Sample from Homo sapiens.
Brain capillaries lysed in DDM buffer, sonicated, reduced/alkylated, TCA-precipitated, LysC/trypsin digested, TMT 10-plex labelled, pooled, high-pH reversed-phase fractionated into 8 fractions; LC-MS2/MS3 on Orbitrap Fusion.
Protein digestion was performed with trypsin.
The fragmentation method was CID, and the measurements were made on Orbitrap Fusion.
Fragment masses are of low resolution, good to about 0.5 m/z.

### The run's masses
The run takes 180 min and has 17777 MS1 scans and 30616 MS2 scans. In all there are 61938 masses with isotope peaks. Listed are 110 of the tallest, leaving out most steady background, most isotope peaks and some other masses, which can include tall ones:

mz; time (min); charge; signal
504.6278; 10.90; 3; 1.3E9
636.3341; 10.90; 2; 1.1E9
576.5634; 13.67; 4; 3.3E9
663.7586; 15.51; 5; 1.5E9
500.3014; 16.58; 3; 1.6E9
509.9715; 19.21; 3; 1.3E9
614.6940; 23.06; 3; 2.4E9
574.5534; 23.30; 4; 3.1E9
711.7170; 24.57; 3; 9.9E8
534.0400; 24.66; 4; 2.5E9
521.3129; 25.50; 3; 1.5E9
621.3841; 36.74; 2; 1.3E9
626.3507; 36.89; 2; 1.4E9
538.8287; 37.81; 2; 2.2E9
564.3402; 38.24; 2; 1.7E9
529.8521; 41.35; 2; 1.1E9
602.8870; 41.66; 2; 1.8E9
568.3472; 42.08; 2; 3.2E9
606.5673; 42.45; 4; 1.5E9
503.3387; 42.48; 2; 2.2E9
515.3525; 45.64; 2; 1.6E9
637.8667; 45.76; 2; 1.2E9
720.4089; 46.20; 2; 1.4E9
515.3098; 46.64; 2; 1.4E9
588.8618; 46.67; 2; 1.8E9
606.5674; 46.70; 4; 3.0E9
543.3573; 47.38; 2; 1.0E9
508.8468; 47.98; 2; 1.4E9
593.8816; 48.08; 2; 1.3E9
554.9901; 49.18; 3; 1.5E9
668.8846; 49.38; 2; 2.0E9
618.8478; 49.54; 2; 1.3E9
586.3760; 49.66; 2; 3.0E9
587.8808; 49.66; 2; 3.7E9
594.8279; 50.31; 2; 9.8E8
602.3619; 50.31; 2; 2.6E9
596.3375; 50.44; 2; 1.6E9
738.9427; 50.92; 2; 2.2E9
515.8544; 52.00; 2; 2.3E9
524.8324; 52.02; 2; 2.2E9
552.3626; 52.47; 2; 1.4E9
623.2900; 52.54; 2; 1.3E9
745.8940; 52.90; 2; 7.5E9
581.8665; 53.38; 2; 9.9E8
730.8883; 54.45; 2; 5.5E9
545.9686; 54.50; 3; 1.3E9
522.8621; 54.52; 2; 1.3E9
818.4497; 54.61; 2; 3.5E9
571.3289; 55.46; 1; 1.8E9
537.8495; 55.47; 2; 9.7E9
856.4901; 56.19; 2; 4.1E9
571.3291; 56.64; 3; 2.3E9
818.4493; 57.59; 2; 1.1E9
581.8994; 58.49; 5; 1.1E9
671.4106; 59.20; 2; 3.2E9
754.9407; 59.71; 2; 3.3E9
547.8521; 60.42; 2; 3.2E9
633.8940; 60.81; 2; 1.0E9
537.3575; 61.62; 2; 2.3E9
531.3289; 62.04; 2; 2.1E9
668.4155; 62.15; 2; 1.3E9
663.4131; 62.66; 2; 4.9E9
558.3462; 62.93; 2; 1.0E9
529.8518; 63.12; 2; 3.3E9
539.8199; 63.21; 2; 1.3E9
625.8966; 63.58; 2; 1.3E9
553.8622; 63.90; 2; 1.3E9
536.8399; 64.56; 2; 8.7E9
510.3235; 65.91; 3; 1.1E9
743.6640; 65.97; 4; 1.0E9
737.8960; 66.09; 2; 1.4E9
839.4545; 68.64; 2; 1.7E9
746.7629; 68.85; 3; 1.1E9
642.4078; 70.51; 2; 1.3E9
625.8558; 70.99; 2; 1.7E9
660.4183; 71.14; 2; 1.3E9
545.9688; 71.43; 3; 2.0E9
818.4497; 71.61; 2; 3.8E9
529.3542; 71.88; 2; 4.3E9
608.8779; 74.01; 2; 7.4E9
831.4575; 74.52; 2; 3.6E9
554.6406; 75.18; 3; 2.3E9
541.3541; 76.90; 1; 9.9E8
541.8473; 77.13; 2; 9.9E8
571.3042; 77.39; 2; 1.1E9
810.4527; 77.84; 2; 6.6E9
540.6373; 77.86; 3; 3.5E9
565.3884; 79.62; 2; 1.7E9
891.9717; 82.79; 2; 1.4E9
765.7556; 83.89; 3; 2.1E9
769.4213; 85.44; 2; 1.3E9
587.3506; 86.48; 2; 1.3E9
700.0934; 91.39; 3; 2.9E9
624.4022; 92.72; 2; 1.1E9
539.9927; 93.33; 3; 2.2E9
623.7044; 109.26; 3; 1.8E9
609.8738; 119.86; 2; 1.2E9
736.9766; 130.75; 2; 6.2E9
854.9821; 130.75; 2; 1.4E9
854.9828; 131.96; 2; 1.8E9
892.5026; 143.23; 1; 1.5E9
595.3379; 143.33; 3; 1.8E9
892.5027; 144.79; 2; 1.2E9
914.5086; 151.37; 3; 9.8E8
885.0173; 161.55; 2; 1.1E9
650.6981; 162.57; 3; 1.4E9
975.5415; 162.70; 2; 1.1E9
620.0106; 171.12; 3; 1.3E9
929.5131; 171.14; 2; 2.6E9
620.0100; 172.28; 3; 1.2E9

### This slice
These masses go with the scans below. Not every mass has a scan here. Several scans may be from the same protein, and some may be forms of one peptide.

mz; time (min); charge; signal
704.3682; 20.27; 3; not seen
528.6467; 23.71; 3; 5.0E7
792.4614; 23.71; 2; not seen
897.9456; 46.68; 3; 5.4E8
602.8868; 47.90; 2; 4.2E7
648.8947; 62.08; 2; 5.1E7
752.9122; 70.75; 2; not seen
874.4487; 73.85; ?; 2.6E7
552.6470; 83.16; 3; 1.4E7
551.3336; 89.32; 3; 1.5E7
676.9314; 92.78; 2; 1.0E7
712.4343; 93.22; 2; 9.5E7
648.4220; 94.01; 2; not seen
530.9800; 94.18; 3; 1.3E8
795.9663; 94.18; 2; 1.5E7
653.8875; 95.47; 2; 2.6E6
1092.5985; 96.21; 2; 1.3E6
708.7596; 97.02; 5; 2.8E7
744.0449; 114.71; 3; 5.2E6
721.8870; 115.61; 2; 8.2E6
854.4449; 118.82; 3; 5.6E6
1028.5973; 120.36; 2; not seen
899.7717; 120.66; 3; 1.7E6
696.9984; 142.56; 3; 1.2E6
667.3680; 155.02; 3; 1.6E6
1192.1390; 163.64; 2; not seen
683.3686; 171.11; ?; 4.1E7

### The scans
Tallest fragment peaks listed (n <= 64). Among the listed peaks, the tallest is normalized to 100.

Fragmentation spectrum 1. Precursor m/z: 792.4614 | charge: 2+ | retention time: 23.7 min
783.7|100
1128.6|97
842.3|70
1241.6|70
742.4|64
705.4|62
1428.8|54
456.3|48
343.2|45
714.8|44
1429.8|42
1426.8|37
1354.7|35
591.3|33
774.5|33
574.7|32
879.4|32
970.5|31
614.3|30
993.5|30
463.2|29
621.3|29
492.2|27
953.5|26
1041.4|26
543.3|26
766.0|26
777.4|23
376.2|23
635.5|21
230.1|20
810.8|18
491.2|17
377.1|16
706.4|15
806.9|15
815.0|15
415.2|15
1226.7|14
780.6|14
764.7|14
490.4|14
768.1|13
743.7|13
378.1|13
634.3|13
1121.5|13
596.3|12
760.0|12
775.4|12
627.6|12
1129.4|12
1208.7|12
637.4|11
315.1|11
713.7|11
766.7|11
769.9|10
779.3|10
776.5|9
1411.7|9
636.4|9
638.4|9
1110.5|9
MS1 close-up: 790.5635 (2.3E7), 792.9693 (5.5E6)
Assignments: y1 +K(+229.16) = 376.2 | y2 +S = 463.2 | y3 +Q = 591.3 | y4 +N = 705.4 | y5 +H = 842.3 | y6 +Q = 970.5 | y7 +A = 1041.4 | y8 +S = 1128.6 | y9 +I = 1241.6 | y9^2 = 621.3 | b1 +(+229.16)-L = 343.2 | b2 +I = 456.3 | b3 +S = 543.3 | b4 +A = 614.3 | b5 +Q = 742.4 | b6 +H = 879.4 | b7 +N = 993.5 | b8 +Q = 1121.5 | b9 +S = 1208.7 | y6-NH3 = 953.5 | b4-H2O = 596.3 | a1 = 315.1 | p-H2O^2 = 783.7 | y4 isotope = 706.4 | y8 isotope = 1129.4
Sequences that fit:
* (+229.16)-LISAQHNQSK(+229.16), probability 90%

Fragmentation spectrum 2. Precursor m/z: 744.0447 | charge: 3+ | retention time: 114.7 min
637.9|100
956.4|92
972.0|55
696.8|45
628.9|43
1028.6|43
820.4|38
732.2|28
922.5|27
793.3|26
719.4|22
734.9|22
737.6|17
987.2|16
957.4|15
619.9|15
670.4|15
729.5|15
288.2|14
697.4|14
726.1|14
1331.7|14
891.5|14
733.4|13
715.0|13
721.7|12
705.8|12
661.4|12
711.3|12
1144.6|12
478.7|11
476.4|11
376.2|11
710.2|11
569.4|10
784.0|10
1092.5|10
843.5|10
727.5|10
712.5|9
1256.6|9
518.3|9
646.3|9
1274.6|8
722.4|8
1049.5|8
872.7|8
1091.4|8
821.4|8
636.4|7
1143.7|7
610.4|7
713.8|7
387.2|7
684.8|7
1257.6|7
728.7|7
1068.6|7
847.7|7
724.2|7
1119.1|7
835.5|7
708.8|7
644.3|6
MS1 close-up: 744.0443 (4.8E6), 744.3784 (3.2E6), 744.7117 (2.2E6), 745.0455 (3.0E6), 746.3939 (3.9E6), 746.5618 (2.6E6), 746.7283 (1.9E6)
Assignments: y2 +LR = 288.2 | y3 +V = 387.2 | y4 +M = 518.3 | y5 +Q = 646.3 | y6 +S = 733.4 | y7 +S = 820.4 | y8 +A = 891.5 | y10 +GT = 1049.5 | y12 +PQ = 1274.6 | y12^2 = 637.9 | y13^2 +Y = 719.4 | b5 = 793.3 | b6 +Y = 956.4 | b6^2 = 478.7 | b9^2 +PQG = 619.9 | b10^2 +T = 670.4 | b11^2 +A = 705.8 | b15^2 = 922.5 | b16^2 +V = 972.0 | b17^2 +L = 1028.6 | y12-H2O = 1256.6 | y12-H2O^2 = 628.9 | b4-H2O = 644.3 | b10-H2O^2 = 661.4 | b11-H2O^2 = 696.8 | b13-H2O^2 = 784.0 | y7 isotope = 821.4 | b6 isotope = 957.4
Sequences that fit:
* (+229.16)-TPSFMYPQGTASSQMVLR, probability 99%

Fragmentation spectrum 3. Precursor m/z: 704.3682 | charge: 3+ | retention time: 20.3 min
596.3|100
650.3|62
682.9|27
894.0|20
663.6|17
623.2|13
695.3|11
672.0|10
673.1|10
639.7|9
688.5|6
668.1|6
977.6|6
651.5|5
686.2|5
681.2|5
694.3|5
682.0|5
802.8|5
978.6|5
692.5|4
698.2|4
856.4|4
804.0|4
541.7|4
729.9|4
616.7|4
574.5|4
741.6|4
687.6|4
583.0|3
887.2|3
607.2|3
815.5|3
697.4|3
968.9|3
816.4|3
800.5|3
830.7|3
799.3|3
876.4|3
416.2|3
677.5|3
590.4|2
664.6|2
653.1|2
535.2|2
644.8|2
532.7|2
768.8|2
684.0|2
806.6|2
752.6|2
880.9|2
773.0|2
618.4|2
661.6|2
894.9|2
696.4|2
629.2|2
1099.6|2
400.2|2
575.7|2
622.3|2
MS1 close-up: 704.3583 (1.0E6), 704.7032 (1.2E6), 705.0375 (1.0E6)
Assignments: none made
Sequences that fit: unassigned

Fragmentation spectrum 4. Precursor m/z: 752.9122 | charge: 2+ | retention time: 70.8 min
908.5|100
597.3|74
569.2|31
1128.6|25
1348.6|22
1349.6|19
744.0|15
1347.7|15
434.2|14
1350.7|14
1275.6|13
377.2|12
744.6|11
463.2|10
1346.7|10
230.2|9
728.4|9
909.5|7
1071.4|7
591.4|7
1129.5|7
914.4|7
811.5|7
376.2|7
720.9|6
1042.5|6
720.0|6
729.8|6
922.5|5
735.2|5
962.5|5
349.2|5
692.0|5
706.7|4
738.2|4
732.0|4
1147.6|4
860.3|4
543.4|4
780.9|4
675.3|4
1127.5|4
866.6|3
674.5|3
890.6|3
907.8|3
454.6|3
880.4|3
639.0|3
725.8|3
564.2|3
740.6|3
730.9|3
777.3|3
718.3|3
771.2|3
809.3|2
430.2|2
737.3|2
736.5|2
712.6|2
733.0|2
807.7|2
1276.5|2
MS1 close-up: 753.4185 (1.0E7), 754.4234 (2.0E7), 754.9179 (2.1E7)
Assignments: y1 +K(+229.16) = 376.2 | y2 +S = 463.2 | y3 +Q = 591.4 | y5 +GY = 811.5 | y6 +P = 908.5 | y8 +GY = 1128.6 | b1 +(+229.16)-F = 377.2 | b2 +G = 434.2 | b3 +Y = 597.3 | b6 +PGY = 914.4 | b7 +Q = 1042.5 | b8 +S = 1129.5 | y4-H2O = 736.5 | y4-NH3 = 737.3 | a1 = 349.2 | a3 = 569.2 | p-H2O^2 = 744.0 | y6 isotope = 909.5
Sequences that fit:
* (+229.16)-FGYPGYQSK(+229.16), probability 99%

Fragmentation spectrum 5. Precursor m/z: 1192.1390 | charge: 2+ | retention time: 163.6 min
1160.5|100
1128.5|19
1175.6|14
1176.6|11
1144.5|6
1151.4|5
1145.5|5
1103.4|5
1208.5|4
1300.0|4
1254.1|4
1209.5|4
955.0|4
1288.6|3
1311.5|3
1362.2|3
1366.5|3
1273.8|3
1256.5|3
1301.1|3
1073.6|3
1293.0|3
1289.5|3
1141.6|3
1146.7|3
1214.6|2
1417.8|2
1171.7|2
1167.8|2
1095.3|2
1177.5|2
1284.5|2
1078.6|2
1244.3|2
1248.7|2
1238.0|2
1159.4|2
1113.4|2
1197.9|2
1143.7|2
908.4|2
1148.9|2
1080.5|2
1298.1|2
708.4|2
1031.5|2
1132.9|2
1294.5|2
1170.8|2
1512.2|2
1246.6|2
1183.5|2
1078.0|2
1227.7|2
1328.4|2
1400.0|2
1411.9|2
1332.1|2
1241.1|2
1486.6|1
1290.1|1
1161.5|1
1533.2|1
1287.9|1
Assignments: y8 = 1078.6 | y9 +P = 1175.6 | y10 +I = 1288.6 | y11 +E = 1417.8 | b9 = 1095.3 | b10 +I = 1208.5 | y9 isotope = 1176.6 | b10 isotope = 1209.5 | y10 isotope = 1289.5
Sequences that fit:
* (+229.16)-SM(+15.99)M(+15.99)GGGLAEIPGLSINFAK(+229.16), probability 90%

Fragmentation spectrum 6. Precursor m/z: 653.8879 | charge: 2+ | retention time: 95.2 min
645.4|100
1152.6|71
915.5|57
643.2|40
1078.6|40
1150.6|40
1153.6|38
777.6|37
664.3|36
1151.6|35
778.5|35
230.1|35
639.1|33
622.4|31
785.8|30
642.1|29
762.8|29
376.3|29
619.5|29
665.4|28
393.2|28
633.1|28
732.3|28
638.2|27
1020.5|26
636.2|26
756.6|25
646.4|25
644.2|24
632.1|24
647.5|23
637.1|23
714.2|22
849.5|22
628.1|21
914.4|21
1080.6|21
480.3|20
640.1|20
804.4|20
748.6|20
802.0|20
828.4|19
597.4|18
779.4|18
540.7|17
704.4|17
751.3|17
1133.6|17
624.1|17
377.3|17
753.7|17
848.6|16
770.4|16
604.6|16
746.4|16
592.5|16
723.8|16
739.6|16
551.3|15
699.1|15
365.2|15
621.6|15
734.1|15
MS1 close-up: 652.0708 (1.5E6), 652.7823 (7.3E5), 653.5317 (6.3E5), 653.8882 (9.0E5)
Assignments: y6 = 643.2 | y7 +L = 756.6 | y9 +SA = 914.4 | b1 +(+229.16)-Y = 393.2 | b2 +S = 480.3 | b3 +A = 551.3 | b4 +L = 664.3 | b5 +L = 777.6 | b6 +A = 848.6 | a1 = 365.2 | a4 = 636.2
Sequences that fit:
* (+229.16)-YSALLAGNLR, probability 98%

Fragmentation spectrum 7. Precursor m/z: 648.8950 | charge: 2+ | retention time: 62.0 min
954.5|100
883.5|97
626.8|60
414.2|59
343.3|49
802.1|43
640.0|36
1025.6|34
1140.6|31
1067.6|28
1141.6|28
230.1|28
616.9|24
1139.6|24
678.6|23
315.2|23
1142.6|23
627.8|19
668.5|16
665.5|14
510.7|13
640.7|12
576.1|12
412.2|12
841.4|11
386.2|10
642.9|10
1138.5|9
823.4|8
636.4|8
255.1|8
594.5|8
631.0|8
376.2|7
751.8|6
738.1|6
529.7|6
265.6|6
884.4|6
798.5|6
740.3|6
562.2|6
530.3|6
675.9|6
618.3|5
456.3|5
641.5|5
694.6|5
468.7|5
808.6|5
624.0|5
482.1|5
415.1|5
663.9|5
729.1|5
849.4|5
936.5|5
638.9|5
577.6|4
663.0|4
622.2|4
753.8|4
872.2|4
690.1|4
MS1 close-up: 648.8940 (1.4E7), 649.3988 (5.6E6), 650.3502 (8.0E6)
Assignments: y4 = 456.3 | y8 = 883.5 | y9 +A = 954.5 | b2 +(+229.16)-LA = 414.2 | b5 +PTQ = 740.3 | b6 +T = 841.4 | b8 +LA = 1025.6 | y2-NH3 = 255.1 | b6-H2O = 823.4 | a1 = 315.2 | a2 = 386.2 | b1 or y3 = 343.3 | p-H2O^2 = 640.0 | b2 isotope = 415.1 | y8 isotope = 884.4
Sequences that fit:
* (+229.16)-LAPTQTLAPR, probability 98%

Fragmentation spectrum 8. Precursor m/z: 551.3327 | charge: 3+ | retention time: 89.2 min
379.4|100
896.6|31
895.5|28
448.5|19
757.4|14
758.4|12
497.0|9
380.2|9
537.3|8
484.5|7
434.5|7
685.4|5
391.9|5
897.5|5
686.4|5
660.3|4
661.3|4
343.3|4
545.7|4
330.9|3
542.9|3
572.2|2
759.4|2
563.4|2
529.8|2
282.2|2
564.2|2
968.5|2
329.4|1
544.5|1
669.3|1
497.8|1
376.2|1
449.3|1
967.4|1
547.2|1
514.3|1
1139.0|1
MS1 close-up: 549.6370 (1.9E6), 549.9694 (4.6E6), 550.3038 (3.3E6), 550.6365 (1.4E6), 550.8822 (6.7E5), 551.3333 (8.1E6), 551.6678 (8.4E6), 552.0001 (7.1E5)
Assignments: y6 = 660.3 | y6^2 = 330.9 | y7 +P = 757.4 | y7^2 = 379.4 | y9^2 +PL = 484.5 | b3 +(+229.16)-ARN(+0.98) = 572.2 | b4 +L = 685.4 | b4^2 = 343.3 | b5^2 +P = 391.9 | b6 +L = 895.5 | b6^2 = 448.5 | b7^2 +P = 497.0
Sequences that fit:
* (+229.16)-ARN(+0.98)LPLPPPPPPR, probability 60%
* (+229.16)-AR(+0.98)NLPLPPPPPPR, probability 40%
Localization is not certain.

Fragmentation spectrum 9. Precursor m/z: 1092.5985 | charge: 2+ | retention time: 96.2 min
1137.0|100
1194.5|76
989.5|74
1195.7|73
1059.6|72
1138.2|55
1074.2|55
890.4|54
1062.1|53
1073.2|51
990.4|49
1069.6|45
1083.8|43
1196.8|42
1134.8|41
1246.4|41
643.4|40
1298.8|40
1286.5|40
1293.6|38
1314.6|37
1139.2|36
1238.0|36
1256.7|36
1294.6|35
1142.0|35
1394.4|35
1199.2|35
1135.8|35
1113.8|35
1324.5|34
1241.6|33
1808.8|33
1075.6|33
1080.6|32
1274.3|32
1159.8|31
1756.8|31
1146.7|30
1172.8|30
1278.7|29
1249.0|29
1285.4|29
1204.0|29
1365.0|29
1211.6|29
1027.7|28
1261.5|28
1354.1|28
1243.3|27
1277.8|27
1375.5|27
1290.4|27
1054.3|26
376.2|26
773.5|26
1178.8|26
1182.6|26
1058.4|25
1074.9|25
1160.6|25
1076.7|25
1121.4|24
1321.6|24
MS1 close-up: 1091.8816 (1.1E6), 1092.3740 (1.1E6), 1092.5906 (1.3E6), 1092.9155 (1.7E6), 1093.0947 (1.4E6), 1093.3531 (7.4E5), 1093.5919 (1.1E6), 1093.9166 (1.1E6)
Assignments: y1 +K(+229.16) = 376.2 | y6 = 773.5 | y10 = 1194.5 | y11 +V = 1293.6 | y12 +A = 1365.0 | b7 = 890.4 | b8 +V = 989.5 | p-NH3^2 = 1083.8 | b8 isotope = 990.4 | y11 isotope = 1294.6
Sequences that fit:
* (+229.16)-VVC(+57.02)SSGAVGNYSGGLAVK(+229.16) as its M+1 isotope, probability 25%
* (+229.16)-VVC(+57.02)SSGAVGN(+0.98)YSGGLAVK(+229.16), probability 15%
The extra dalton could be deamidation or an isotope peak.

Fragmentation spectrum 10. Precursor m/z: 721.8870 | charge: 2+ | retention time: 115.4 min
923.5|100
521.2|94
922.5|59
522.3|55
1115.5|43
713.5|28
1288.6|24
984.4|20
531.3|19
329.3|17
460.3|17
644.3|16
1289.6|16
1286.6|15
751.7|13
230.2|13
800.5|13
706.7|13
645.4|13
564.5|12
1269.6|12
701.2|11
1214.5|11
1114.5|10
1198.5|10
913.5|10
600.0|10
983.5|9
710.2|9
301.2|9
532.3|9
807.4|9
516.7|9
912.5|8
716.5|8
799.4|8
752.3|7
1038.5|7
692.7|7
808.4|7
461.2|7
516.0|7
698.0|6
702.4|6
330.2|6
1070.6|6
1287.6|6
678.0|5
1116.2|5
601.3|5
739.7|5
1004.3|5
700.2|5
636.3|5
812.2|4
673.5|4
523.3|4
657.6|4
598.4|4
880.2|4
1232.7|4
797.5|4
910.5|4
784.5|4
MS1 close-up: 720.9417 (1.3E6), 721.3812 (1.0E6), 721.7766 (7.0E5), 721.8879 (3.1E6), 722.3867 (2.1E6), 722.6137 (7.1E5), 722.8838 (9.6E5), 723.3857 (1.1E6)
Assignments: y4 = 521.2 | y5 +D = 636.3 | y6 +Y = 799.4 | y7 +L = 912.5 | y8 +A = 983.5 | y9 +M = 1114.5 | b1 +(+229.16)-V = 329.3 | b2 +M = 460.3 | b3 +A = 531.3 | b4 +L = 644.3 | b5 +Y = 807.4 | b6 +D = 922.5 | a1 = 301.2 | b2 isotope = 461.2 | b3 isotope = 532.3
Sequences that fit:
* (+229.16)-VMALYDFQAR, probability 99%

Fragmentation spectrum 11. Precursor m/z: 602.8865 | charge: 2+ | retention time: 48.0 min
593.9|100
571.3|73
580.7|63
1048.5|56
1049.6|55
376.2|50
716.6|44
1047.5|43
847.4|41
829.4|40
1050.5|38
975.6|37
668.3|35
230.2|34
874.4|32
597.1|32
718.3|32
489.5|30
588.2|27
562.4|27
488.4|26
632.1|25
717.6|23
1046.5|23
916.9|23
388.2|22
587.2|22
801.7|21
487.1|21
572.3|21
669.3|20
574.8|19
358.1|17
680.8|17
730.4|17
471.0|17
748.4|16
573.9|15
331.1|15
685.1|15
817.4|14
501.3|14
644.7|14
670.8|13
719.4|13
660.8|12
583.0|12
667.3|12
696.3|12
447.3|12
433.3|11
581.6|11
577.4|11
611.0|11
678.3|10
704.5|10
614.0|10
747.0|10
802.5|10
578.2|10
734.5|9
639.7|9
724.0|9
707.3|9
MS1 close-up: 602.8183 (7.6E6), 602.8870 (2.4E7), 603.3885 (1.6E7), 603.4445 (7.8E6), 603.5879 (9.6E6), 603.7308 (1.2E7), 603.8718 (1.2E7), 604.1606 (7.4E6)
Assignments: y1 +K(+229.16) = 376.2 | y2 +L = 489.5 | y4 +TQ = 718.3 | y5 +V = 817.4 | y6 +G = 874.4 | b1 +(+229.16)-T = 331.1 | b2 +G = 388.2 | b3 +V = 487.1 | b4 +T = 588.2 | b6 +QL = 829.4 | y1-H2O = 358.1 | p-H2O^2 = 593.9 | y4 isotope = 719.4
Sequences that fit:
* (+229.16)-TGVTQLK(+229.16), probability 95%

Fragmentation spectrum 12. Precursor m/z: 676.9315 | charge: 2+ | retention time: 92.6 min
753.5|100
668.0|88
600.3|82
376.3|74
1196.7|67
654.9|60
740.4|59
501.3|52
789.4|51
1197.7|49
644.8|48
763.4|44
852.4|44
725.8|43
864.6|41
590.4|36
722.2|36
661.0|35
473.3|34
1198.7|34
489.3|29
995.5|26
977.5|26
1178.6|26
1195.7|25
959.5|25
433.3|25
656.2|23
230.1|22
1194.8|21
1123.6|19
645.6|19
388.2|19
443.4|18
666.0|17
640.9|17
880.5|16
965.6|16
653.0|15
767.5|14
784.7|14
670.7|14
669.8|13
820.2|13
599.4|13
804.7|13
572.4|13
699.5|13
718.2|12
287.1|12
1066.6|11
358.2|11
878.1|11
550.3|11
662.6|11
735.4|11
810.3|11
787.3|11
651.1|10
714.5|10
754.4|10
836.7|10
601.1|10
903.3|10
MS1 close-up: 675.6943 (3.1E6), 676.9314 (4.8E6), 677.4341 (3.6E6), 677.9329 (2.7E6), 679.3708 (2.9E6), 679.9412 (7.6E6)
Assignments: y1 +K(+229.16) = 376.3 | y2 +I = 489.3 | y3 +T = 590.4 | y4 +Y = 753.5 | y5 +V = 852.4 | y6 +L = 965.6 | y7 +T = 1066.6 | b1 +(+229.16)-G = 287.1 | b2 +T = 388.2 | b3 +L = 501.3 | b4 +V = 600.3 | b5 +Y = 763.4 | b6 +T = 864.6 | b7 +I = 977.5 | y1-H2O = 358.2 | b7-H2O = 959.5 | a3 = 473.3 | y3-H2O or a4 = 572.4 | y4-H2O or a5 = 735.4 | p-H2O^2 = 668.0 | y4 isotope = 754.4
Sequences that fit:
* (+229.16)-GTLVYTIK(+229.16), probability 99%

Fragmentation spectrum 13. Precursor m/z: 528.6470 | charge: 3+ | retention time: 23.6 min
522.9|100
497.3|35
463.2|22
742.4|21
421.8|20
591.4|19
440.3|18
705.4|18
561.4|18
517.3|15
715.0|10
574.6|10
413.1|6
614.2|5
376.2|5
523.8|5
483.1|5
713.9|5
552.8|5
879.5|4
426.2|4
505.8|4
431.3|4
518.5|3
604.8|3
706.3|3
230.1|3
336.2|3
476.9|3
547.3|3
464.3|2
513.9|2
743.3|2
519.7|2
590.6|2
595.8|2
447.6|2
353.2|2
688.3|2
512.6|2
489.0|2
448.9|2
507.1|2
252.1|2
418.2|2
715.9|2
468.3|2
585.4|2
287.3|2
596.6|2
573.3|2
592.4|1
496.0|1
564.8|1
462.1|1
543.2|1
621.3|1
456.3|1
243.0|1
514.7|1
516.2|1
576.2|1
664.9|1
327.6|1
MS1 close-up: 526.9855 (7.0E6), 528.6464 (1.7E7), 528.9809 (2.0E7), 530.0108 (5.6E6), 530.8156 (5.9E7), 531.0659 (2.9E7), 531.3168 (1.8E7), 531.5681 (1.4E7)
The same neutral mass as scan 1, in a different charge state and at about the same time. Recurring here: scan 1's b4, b5, b6, y1, y2, y3 and y4.
Assignments: y1 +K(+229.16) = 376.2 | y2 +S = 463.2 | y3 +Q = 591.4 | y4 +N = 705.4 | y4^2 = 353.2 | y5^2 +H = 421.8 | b4 = 614.2 | b5 +Q = 742.4 | b6 +H = 879.5 | b6^2 = 440.3 | b7^2 +N = 497.3 | b8^2 +Q = 561.4 | b9^2 +S = 604.8 | b9-H2O^2 = 595.8 | p-H2O^3 = 522.9 | y2 isotope = 464.3 | y3 isotope = 592.4 | y4 isotope = 706.3 | b5 isotope = 743.3
Sequences that fit:
* (+229.16)-LISAQHNQSK(+229.16), probability 99%

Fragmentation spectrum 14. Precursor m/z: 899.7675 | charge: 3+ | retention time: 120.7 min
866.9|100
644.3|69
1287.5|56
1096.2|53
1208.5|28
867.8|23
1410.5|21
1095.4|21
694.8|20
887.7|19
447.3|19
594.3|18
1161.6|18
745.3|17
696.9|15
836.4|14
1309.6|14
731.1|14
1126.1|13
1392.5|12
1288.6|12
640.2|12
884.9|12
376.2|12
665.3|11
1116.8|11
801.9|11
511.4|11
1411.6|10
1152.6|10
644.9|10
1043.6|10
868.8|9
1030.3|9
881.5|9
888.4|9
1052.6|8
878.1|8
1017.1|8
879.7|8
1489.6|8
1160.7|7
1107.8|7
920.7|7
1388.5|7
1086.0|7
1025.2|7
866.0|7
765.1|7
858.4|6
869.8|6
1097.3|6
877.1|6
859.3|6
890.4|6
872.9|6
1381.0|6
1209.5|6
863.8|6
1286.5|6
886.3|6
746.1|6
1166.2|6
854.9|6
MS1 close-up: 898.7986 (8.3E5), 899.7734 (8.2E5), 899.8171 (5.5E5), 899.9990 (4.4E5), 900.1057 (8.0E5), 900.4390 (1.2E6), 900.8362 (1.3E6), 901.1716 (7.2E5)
Assignments: y1 +K(+229.16) = 376.2 | y2 +A = 447.3 | y3 +F = 594.3 | y4 +A = 665.3 | y9 = 1287.5 | y9^2 = 644.3 | y10 +T = 1388.5 | y10^2 = 694.8 | y12^2 +IT = 801.9 | y13^2 +L = 858.4 | b9 = 1095.4 | b10 +I = 1208.5 | b11 +T = 1309.6 | b12 +T = 1410.5 | b17^2 = 1017.1 | b18^2 +A = 1052.6 | b19^2 +F = 1126.1 | b20^2 +A = 1161.6 | b12-H2O^2 = 696.9 | b18-H2O^2 = 1043.6 | b20-H2O^2 = 1152.6 | y11^2 or b13-H2O^2 = 745.3 | b10 isotope = 1209.5 | y9 isotope = 1288.6 | b12 isotope = 1411.6
Sequences that fit:
* LHFSC(+57.02)SSYLITTPC(+57.02)YSDAFAK(+229.16), probability 99%

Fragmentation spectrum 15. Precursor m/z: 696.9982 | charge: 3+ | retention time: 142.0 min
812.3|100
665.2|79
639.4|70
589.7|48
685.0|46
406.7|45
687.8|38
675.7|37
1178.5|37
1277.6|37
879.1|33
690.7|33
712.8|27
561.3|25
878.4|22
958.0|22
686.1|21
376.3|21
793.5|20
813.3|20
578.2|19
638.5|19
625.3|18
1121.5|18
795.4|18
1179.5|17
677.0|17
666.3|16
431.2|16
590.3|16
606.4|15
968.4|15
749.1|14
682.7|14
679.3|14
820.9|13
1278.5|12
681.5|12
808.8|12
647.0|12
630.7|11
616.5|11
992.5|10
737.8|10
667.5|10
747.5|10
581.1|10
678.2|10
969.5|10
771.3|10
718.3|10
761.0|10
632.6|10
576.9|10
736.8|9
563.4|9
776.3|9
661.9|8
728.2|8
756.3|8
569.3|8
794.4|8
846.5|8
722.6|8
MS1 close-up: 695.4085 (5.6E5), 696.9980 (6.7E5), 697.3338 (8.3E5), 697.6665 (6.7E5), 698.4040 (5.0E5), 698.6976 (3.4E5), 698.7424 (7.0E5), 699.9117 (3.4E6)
Assignments: y3 +QQR = 431.2 | y4 +M(+15.99) = 578.2 | y5 +S = 665.2 | y6 +F = 812.3 | y6^2 = 406.7 | y8 +GV = 968.4 | y10^2 +NE = 606.4 | b2 +(+229.16)-FW = 563.4 | b4 +WE = 878.4 | b5 +N = 992.5 | b6 +E = 1121.5 | b7 +G = 1178.5 | b7^2 = 589.7 | b8 +V = 1277.6 | b8^2 = 639.4 | b9^2 +F = 712.8 | b10^2 +S = 756.3 | b13^2 +M(+15.99)QQ = 958.0 | b10-H2O^2 = 747.5 | b11-H2O^2 = 820.9 | y5 isotope = 666.3 | y6 isotope = 813.3 | y8 isotope = 969.5 | b7 isotope = 1179.5 | b8 isotope = 1278.5
Sequences that fit:
* (+229.16)-FWWENEGVFSM(+15.99)QQR, probability 99%

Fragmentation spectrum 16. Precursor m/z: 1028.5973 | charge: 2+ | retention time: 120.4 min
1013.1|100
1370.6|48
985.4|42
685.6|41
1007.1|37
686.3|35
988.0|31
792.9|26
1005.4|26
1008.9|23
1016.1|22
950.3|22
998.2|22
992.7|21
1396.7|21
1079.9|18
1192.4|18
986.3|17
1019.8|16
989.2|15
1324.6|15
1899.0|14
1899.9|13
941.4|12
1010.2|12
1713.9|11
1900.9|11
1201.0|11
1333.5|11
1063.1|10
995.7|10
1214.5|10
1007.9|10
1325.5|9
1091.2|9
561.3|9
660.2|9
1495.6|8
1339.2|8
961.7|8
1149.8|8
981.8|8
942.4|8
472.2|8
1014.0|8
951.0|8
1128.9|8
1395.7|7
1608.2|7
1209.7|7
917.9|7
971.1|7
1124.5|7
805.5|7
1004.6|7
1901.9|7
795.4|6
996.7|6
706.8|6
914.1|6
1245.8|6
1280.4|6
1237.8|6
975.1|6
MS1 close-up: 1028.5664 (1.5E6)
Assignments: y8 = 1013.1 | y9 +K(+229.16) = 1370.6 | y9^2 = 685.6 | y11^2 +VN(+0.98) = 792.9 | y12 +E = 1713.9 | b2 +(+229.16)-LE = 472.2 | b4 +VN(+0.98) = 686.3 | b12^2 = 941.4 | p-H2O^2 = 1019.8 | y8 isotope = 1014.0
Sequences that fit:
* (+229.16)-LEVN(+0.98)K(+229.16)YQYLLTGR, probability 90%

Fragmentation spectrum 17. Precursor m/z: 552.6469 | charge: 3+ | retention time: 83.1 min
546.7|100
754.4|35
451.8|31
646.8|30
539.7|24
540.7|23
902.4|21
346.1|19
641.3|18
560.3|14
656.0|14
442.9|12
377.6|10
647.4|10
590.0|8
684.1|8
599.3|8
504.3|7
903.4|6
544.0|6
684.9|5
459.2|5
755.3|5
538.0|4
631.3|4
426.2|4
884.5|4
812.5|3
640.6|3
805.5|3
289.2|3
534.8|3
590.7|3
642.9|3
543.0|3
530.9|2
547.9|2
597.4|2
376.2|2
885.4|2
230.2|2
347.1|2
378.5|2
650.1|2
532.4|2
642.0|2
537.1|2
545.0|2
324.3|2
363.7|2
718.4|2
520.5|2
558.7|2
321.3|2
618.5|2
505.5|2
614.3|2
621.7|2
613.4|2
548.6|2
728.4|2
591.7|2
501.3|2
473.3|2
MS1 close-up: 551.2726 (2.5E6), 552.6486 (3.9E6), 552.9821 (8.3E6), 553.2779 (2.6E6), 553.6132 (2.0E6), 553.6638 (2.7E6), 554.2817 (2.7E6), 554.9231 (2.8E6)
Assignments: y2 +NR = 289.2 | y3 +G = 346.1 | y4 +I = 459.2 | y5 +T = 560.3 | y6 +A = 631.3 | y8 +SS = 805.5 | y9 +P = 902.4 | y9^2 = 451.8 | b4 = 641.3 | b5 +I = 754.4 | b10^2 = 599.3 | b11^2 +I = 656.0 | y9-H2O = 884.5 | y9-H2O^2 = 442.9 | b9-H2O^2 = 539.7 | b11-H2O^2 = 646.8 | p-H2O^3 = 546.7 | b5 isotope = 755.3 | y9 isotope = 903.4
Sequences that fit:
* (+229.16)-PTVNIPSSATIGNR, probability 99%

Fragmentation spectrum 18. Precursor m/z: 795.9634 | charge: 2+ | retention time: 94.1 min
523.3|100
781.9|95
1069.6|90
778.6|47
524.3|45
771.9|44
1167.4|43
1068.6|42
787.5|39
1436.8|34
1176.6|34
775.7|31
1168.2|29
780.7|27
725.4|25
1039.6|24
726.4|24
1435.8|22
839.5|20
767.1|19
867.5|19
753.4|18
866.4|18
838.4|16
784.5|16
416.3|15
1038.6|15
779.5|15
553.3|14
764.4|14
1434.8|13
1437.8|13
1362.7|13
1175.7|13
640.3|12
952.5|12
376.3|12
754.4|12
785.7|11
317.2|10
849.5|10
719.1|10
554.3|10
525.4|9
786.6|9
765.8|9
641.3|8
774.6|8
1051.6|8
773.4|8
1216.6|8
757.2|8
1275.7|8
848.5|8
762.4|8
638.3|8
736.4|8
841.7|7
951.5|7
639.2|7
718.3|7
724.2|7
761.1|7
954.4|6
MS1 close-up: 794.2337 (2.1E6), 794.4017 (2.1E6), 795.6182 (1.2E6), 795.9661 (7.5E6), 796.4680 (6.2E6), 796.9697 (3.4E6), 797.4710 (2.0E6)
Assignments: y1 +K(+229.16) = 376.3 | y2 +F = 523.3 | y3 +D = 638.3 | y4 +S = 725.4 | y5 +I = 838.4 | y6 +L = 951.5 | y7 +S = 1038.6 | y8 +H = 1175.7 | b1 +(+229.16)-S = 317.2 | b2 +V = 416.3 | b3 +H = 553.3 | b4 +S = 640.3 | b5 +L = 753.4 | b6 +I = 866.4 | b8 +SD = 1068.6 | b5-NH3 = 736.4 | b6-H2O = 848.5 | y2 isotope = 524.3
Sequences that fit:
* (+229.16)-SVHSLISDFK(+229.16), probability 99%

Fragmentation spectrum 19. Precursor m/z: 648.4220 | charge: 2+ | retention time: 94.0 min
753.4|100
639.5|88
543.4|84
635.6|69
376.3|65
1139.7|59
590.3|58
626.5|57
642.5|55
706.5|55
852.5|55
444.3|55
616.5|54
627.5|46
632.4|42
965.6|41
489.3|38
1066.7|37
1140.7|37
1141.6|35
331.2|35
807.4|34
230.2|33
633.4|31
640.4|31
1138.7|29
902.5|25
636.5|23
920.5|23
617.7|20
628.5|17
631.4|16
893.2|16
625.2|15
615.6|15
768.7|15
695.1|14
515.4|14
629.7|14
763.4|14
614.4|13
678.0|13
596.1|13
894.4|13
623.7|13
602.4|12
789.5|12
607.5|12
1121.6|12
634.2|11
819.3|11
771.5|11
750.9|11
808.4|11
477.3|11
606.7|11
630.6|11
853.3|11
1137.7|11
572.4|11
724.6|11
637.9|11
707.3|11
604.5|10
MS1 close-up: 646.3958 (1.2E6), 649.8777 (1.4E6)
Compared with scan 12, the neutral mass is about 57.02 Da lighter. The peaks in common include scan 12's y1, y2, y3, y4, y5 and y6. Shifted by that mass: that scan's b2 to 331.2 (b1 here), b3 to 444.3 (b2 here), b4 to 543.4 (b3 here), b5 to 706.5 (b4 here), b6 to 807.4 (b5 here).
Assignments: y1 +K(+229.16) = 376.3 | y2 +I = 489.3 | y3 +T = 590.3 | y4 +Y = 753.4 | y5 +V = 852.5 | y6 +L = 965.6 | b1 +(+229.16)-T = 331.2 | b2 +L = 444.3 | b3 +V = 543.4 | b4 +Y = 706.5 | b5 +T = 807.4 | b6 +I = 920.5 | y3-H2O = 572.4 | b6-H2O = 902.5 | a3 = 515.4 | p-H2O^2 = 639.5 | b4 isotope = 707.3 | b5 isotope = 808.4 | y5 isotope = 853.3
Sequences that fit:
* (+229.16)-TLVYTIK(+229.16), probability 99%

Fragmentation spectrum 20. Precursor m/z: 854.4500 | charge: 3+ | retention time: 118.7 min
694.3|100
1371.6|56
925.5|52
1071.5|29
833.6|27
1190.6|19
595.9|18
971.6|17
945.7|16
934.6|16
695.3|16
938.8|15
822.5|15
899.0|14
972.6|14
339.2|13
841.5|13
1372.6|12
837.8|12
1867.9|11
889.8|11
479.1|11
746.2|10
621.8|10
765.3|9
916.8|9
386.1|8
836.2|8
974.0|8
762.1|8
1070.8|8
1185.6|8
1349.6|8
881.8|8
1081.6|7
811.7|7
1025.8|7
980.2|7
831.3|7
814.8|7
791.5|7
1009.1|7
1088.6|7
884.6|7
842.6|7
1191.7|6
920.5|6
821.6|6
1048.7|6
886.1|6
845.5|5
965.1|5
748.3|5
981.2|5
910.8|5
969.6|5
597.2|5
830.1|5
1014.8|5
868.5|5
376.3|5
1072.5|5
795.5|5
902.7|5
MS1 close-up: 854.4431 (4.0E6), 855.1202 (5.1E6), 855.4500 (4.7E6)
Assignments: y3 +PNR = 386.1 | y5 +PN = 597.2 | y6 +P = 694.3 | y7 +A = 765.3 | y11 = 1190.6 | y11^2 = 595.9 | y14^2 +NGE = 746.2 | y15^2 +V = 795.5 | b5 = 841.5 | b7 +MV = 1071.5 | b8 +N = 1185.6 | b9^2 +G = 621.8 | b10 +E = 1371.6 | b12^2 +PL = 791.5 | b14^2 +QS = 899.0 | b15 +A = 1867.9 | b15^2 = 934.6 | b18^2 +PPN = 1088.6 | y7-NH3 = 748.3 | y18-H2O^2 = 1009.1 | b14-H2O^2 = 889.8 | b15-H2O^2 = 925.5 | b16-H2O^2 = 974.0 | y6 isotope = 695.3 | b5 isotope = 842.6 | b7 isotope = 1072.5 | y11 isotope = 1191.7 | b10 isotope = 1372.6
Sequences that fit:
* (+229.16)-PTVQWMVNGEPLQSAPPNPNR, probability 90%

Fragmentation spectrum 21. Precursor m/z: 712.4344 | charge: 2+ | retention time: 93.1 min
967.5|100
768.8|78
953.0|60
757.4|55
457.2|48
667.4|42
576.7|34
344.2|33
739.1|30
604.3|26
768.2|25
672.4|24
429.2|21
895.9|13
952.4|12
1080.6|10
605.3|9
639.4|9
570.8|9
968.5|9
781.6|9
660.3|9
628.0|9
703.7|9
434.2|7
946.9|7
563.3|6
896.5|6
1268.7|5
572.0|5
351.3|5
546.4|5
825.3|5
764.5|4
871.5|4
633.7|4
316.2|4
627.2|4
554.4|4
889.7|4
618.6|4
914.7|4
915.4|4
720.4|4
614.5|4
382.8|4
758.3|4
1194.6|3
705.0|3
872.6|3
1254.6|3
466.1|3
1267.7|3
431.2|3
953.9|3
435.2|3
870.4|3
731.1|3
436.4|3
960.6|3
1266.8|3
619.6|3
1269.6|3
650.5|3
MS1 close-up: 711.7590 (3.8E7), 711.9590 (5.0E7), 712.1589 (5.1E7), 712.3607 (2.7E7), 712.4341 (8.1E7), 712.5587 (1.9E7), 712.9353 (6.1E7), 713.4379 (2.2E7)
Assignments: y4 = 466.1 | y5 +P = 563.3 | y6 +P = 660.3 | y7 +P = 757.4 | y8 +L = 870.4 | y9 +P = 967.5 | y10 +L = 1080.6 | b1 +(+229.16)-N = 344.2 | b2 +L = 457.2 | b3 +P = 554.4 | b4 +L = 667.4 | b5 +P = 764.5 | a1 = 316.2 | a2 = 429.2 | a4 = 639.4 | p-H2O^2 = 703.7 | y7 isotope = 758.3 | y9 isotope = 968.5
Sequences that fit:
* (+229.16)-NLPLPPPPPPR, probability 99%

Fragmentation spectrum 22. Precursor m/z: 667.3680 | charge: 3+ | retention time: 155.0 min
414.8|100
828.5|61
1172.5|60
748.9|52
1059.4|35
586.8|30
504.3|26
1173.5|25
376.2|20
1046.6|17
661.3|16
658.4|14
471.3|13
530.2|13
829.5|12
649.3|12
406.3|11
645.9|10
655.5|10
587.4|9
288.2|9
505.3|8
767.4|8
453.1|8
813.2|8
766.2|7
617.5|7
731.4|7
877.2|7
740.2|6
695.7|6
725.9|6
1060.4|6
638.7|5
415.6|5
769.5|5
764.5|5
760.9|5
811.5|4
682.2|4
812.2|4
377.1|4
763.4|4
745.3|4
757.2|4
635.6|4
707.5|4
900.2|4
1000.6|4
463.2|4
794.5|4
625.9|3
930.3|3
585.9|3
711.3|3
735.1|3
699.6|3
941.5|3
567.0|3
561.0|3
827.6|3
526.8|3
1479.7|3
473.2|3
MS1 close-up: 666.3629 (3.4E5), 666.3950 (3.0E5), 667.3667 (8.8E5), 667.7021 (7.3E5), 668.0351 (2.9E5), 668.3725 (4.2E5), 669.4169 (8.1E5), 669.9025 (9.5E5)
Assignments: y1 +K(+229.16) = 376.2 | y2 +Q = 504.3 | y4 +NL = 731.4 | y5 +P = 828.5 | y5^2 = 414.8 | y6 +I = 941.5 | y6^2 = 471.3 | b5 = 767.4 | b6 +Y = 930.3 | b7 +E = 1059.4 | b7^2 = 530.2 | b8 +I = 1172.5 | b8^2 = 586.8 | b11^2 +PNL = 748.9 | y7-H2O^2 = 526.8 | b11-NH3 = 1479.7 | a2 = 406.3 | p-H2O^3 = 661.3 | y1 isotope = 377.1 | y2 isotope = 505.3 | y5 isotope = 829.5 | b7 isotope = 1060.4 | b8 isotope = 1173.5
Sequences that fit:
* (+229.16)-GFFADYEIPNLQK(+229.16), probability 99%

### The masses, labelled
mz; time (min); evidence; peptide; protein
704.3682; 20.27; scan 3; not assigned; -
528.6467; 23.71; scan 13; (+229.16)-LISAQHNQSK(+229.16); SPTA1
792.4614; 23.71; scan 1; (+229.16)-LISAQHNQSK(+229.16); SPTA1
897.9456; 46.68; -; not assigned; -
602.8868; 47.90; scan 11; (+229.16)-TGVTQLK(+229.16); LGI4
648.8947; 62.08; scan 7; (+229.16)-LAPTQTLAPR; LGI4
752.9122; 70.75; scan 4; (+229.16)-FGYPGYQSK(+229.16); TIMP3
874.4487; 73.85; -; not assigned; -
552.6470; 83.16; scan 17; (+229.16)-PTVNIPSSATIGNR; F11R
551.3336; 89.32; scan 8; (+229.16)-ARN(+0.98)LPLPPPPPPR (site uncertain); HNRNPK
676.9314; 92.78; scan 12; (+229.16)-GTLVYTIK(+229.16); TIMP3
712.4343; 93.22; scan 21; (+229.16)-NLPLPPPPPPR; HNRNPK
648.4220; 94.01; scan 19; (+229.16)-TLVYTIK(+229.16); TIMP3
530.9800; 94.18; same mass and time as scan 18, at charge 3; (+229.16)-SVHSLISDFK(+229.16); STXBP1
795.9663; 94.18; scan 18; (+229.16)-SVHSLISDFK(+229.16); STXBP1
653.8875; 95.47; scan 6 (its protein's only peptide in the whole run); (+229.16)-YSALLAGNLR; SLC27A3 (rests on one peptide)
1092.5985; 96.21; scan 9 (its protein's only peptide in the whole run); (+229.16)-VVC(+57.02)SSGAVGNYSGGLAVK(+229.16) as its M+1 isotope (only a guess); MGMT, if the peptide is right (rests on one peptide)
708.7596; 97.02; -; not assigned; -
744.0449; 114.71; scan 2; (+229.16)-TPSFMYPQGTASSQMVLR; NFASC
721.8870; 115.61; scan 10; (+229.16)-VMALYDFQAR; SPTA1
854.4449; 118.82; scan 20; (+229.16)-PTVQWMVNGEPLQSAPPNPNR; NFASC
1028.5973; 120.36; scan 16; (+229.16)-LEVN(+0.98)K(+229.16)YQYLLTGR; TIMP3
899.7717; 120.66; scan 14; LHFSC(+57.02)SSYLITTPC(+57.02)YSDAFAK(+229.16); AP3D1
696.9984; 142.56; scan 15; (+229.16)-FWWENEGVFSM(+15.99)QQR; MPO
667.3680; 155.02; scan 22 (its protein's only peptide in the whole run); (+229.16)-GFFADYEIPNLQK(+229.16); BST1 (rests on one peptide)
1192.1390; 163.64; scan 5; (+229.16)-SM(+15.99)M(+15.99)GGGLAEIPGLSINFAK(+229.16); HSD17B4
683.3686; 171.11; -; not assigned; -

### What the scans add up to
- Scans 1, 10 and 13: 2 peptides of Spectrin alpha chain, erythrocytic 1 (SPTA1, P02549). These scans cover residues 982-991 and 1995-2004 of its 2419 residues.
- Scans 2 and 20: 2 peptides of Neurofascin (NFASC, O94856). These scans cover residues 243-260 and 366-386 of its 1347 residues.
- Scans 4, 12, 16 and 19: 4 peptides of Metalloproteinase inhibitor 3 (TIMP3, P35625). These scans cover residues 58-65, 95-107 and 172-180 of its 211 residues.
- Scans 7 and 11: 2 peptides of Leucine-rich repeat LGI family member 4 (LGI4, Q8N135). These scans cover residues 62-68 and 303-312 of its 537 residues.
- Scans 8 and 21: 2 peptides of Heterogeneous nuclear ribonucleoprotein K (HNRNPK, P61978). These scans cover residues 304-316 of its 463 residues.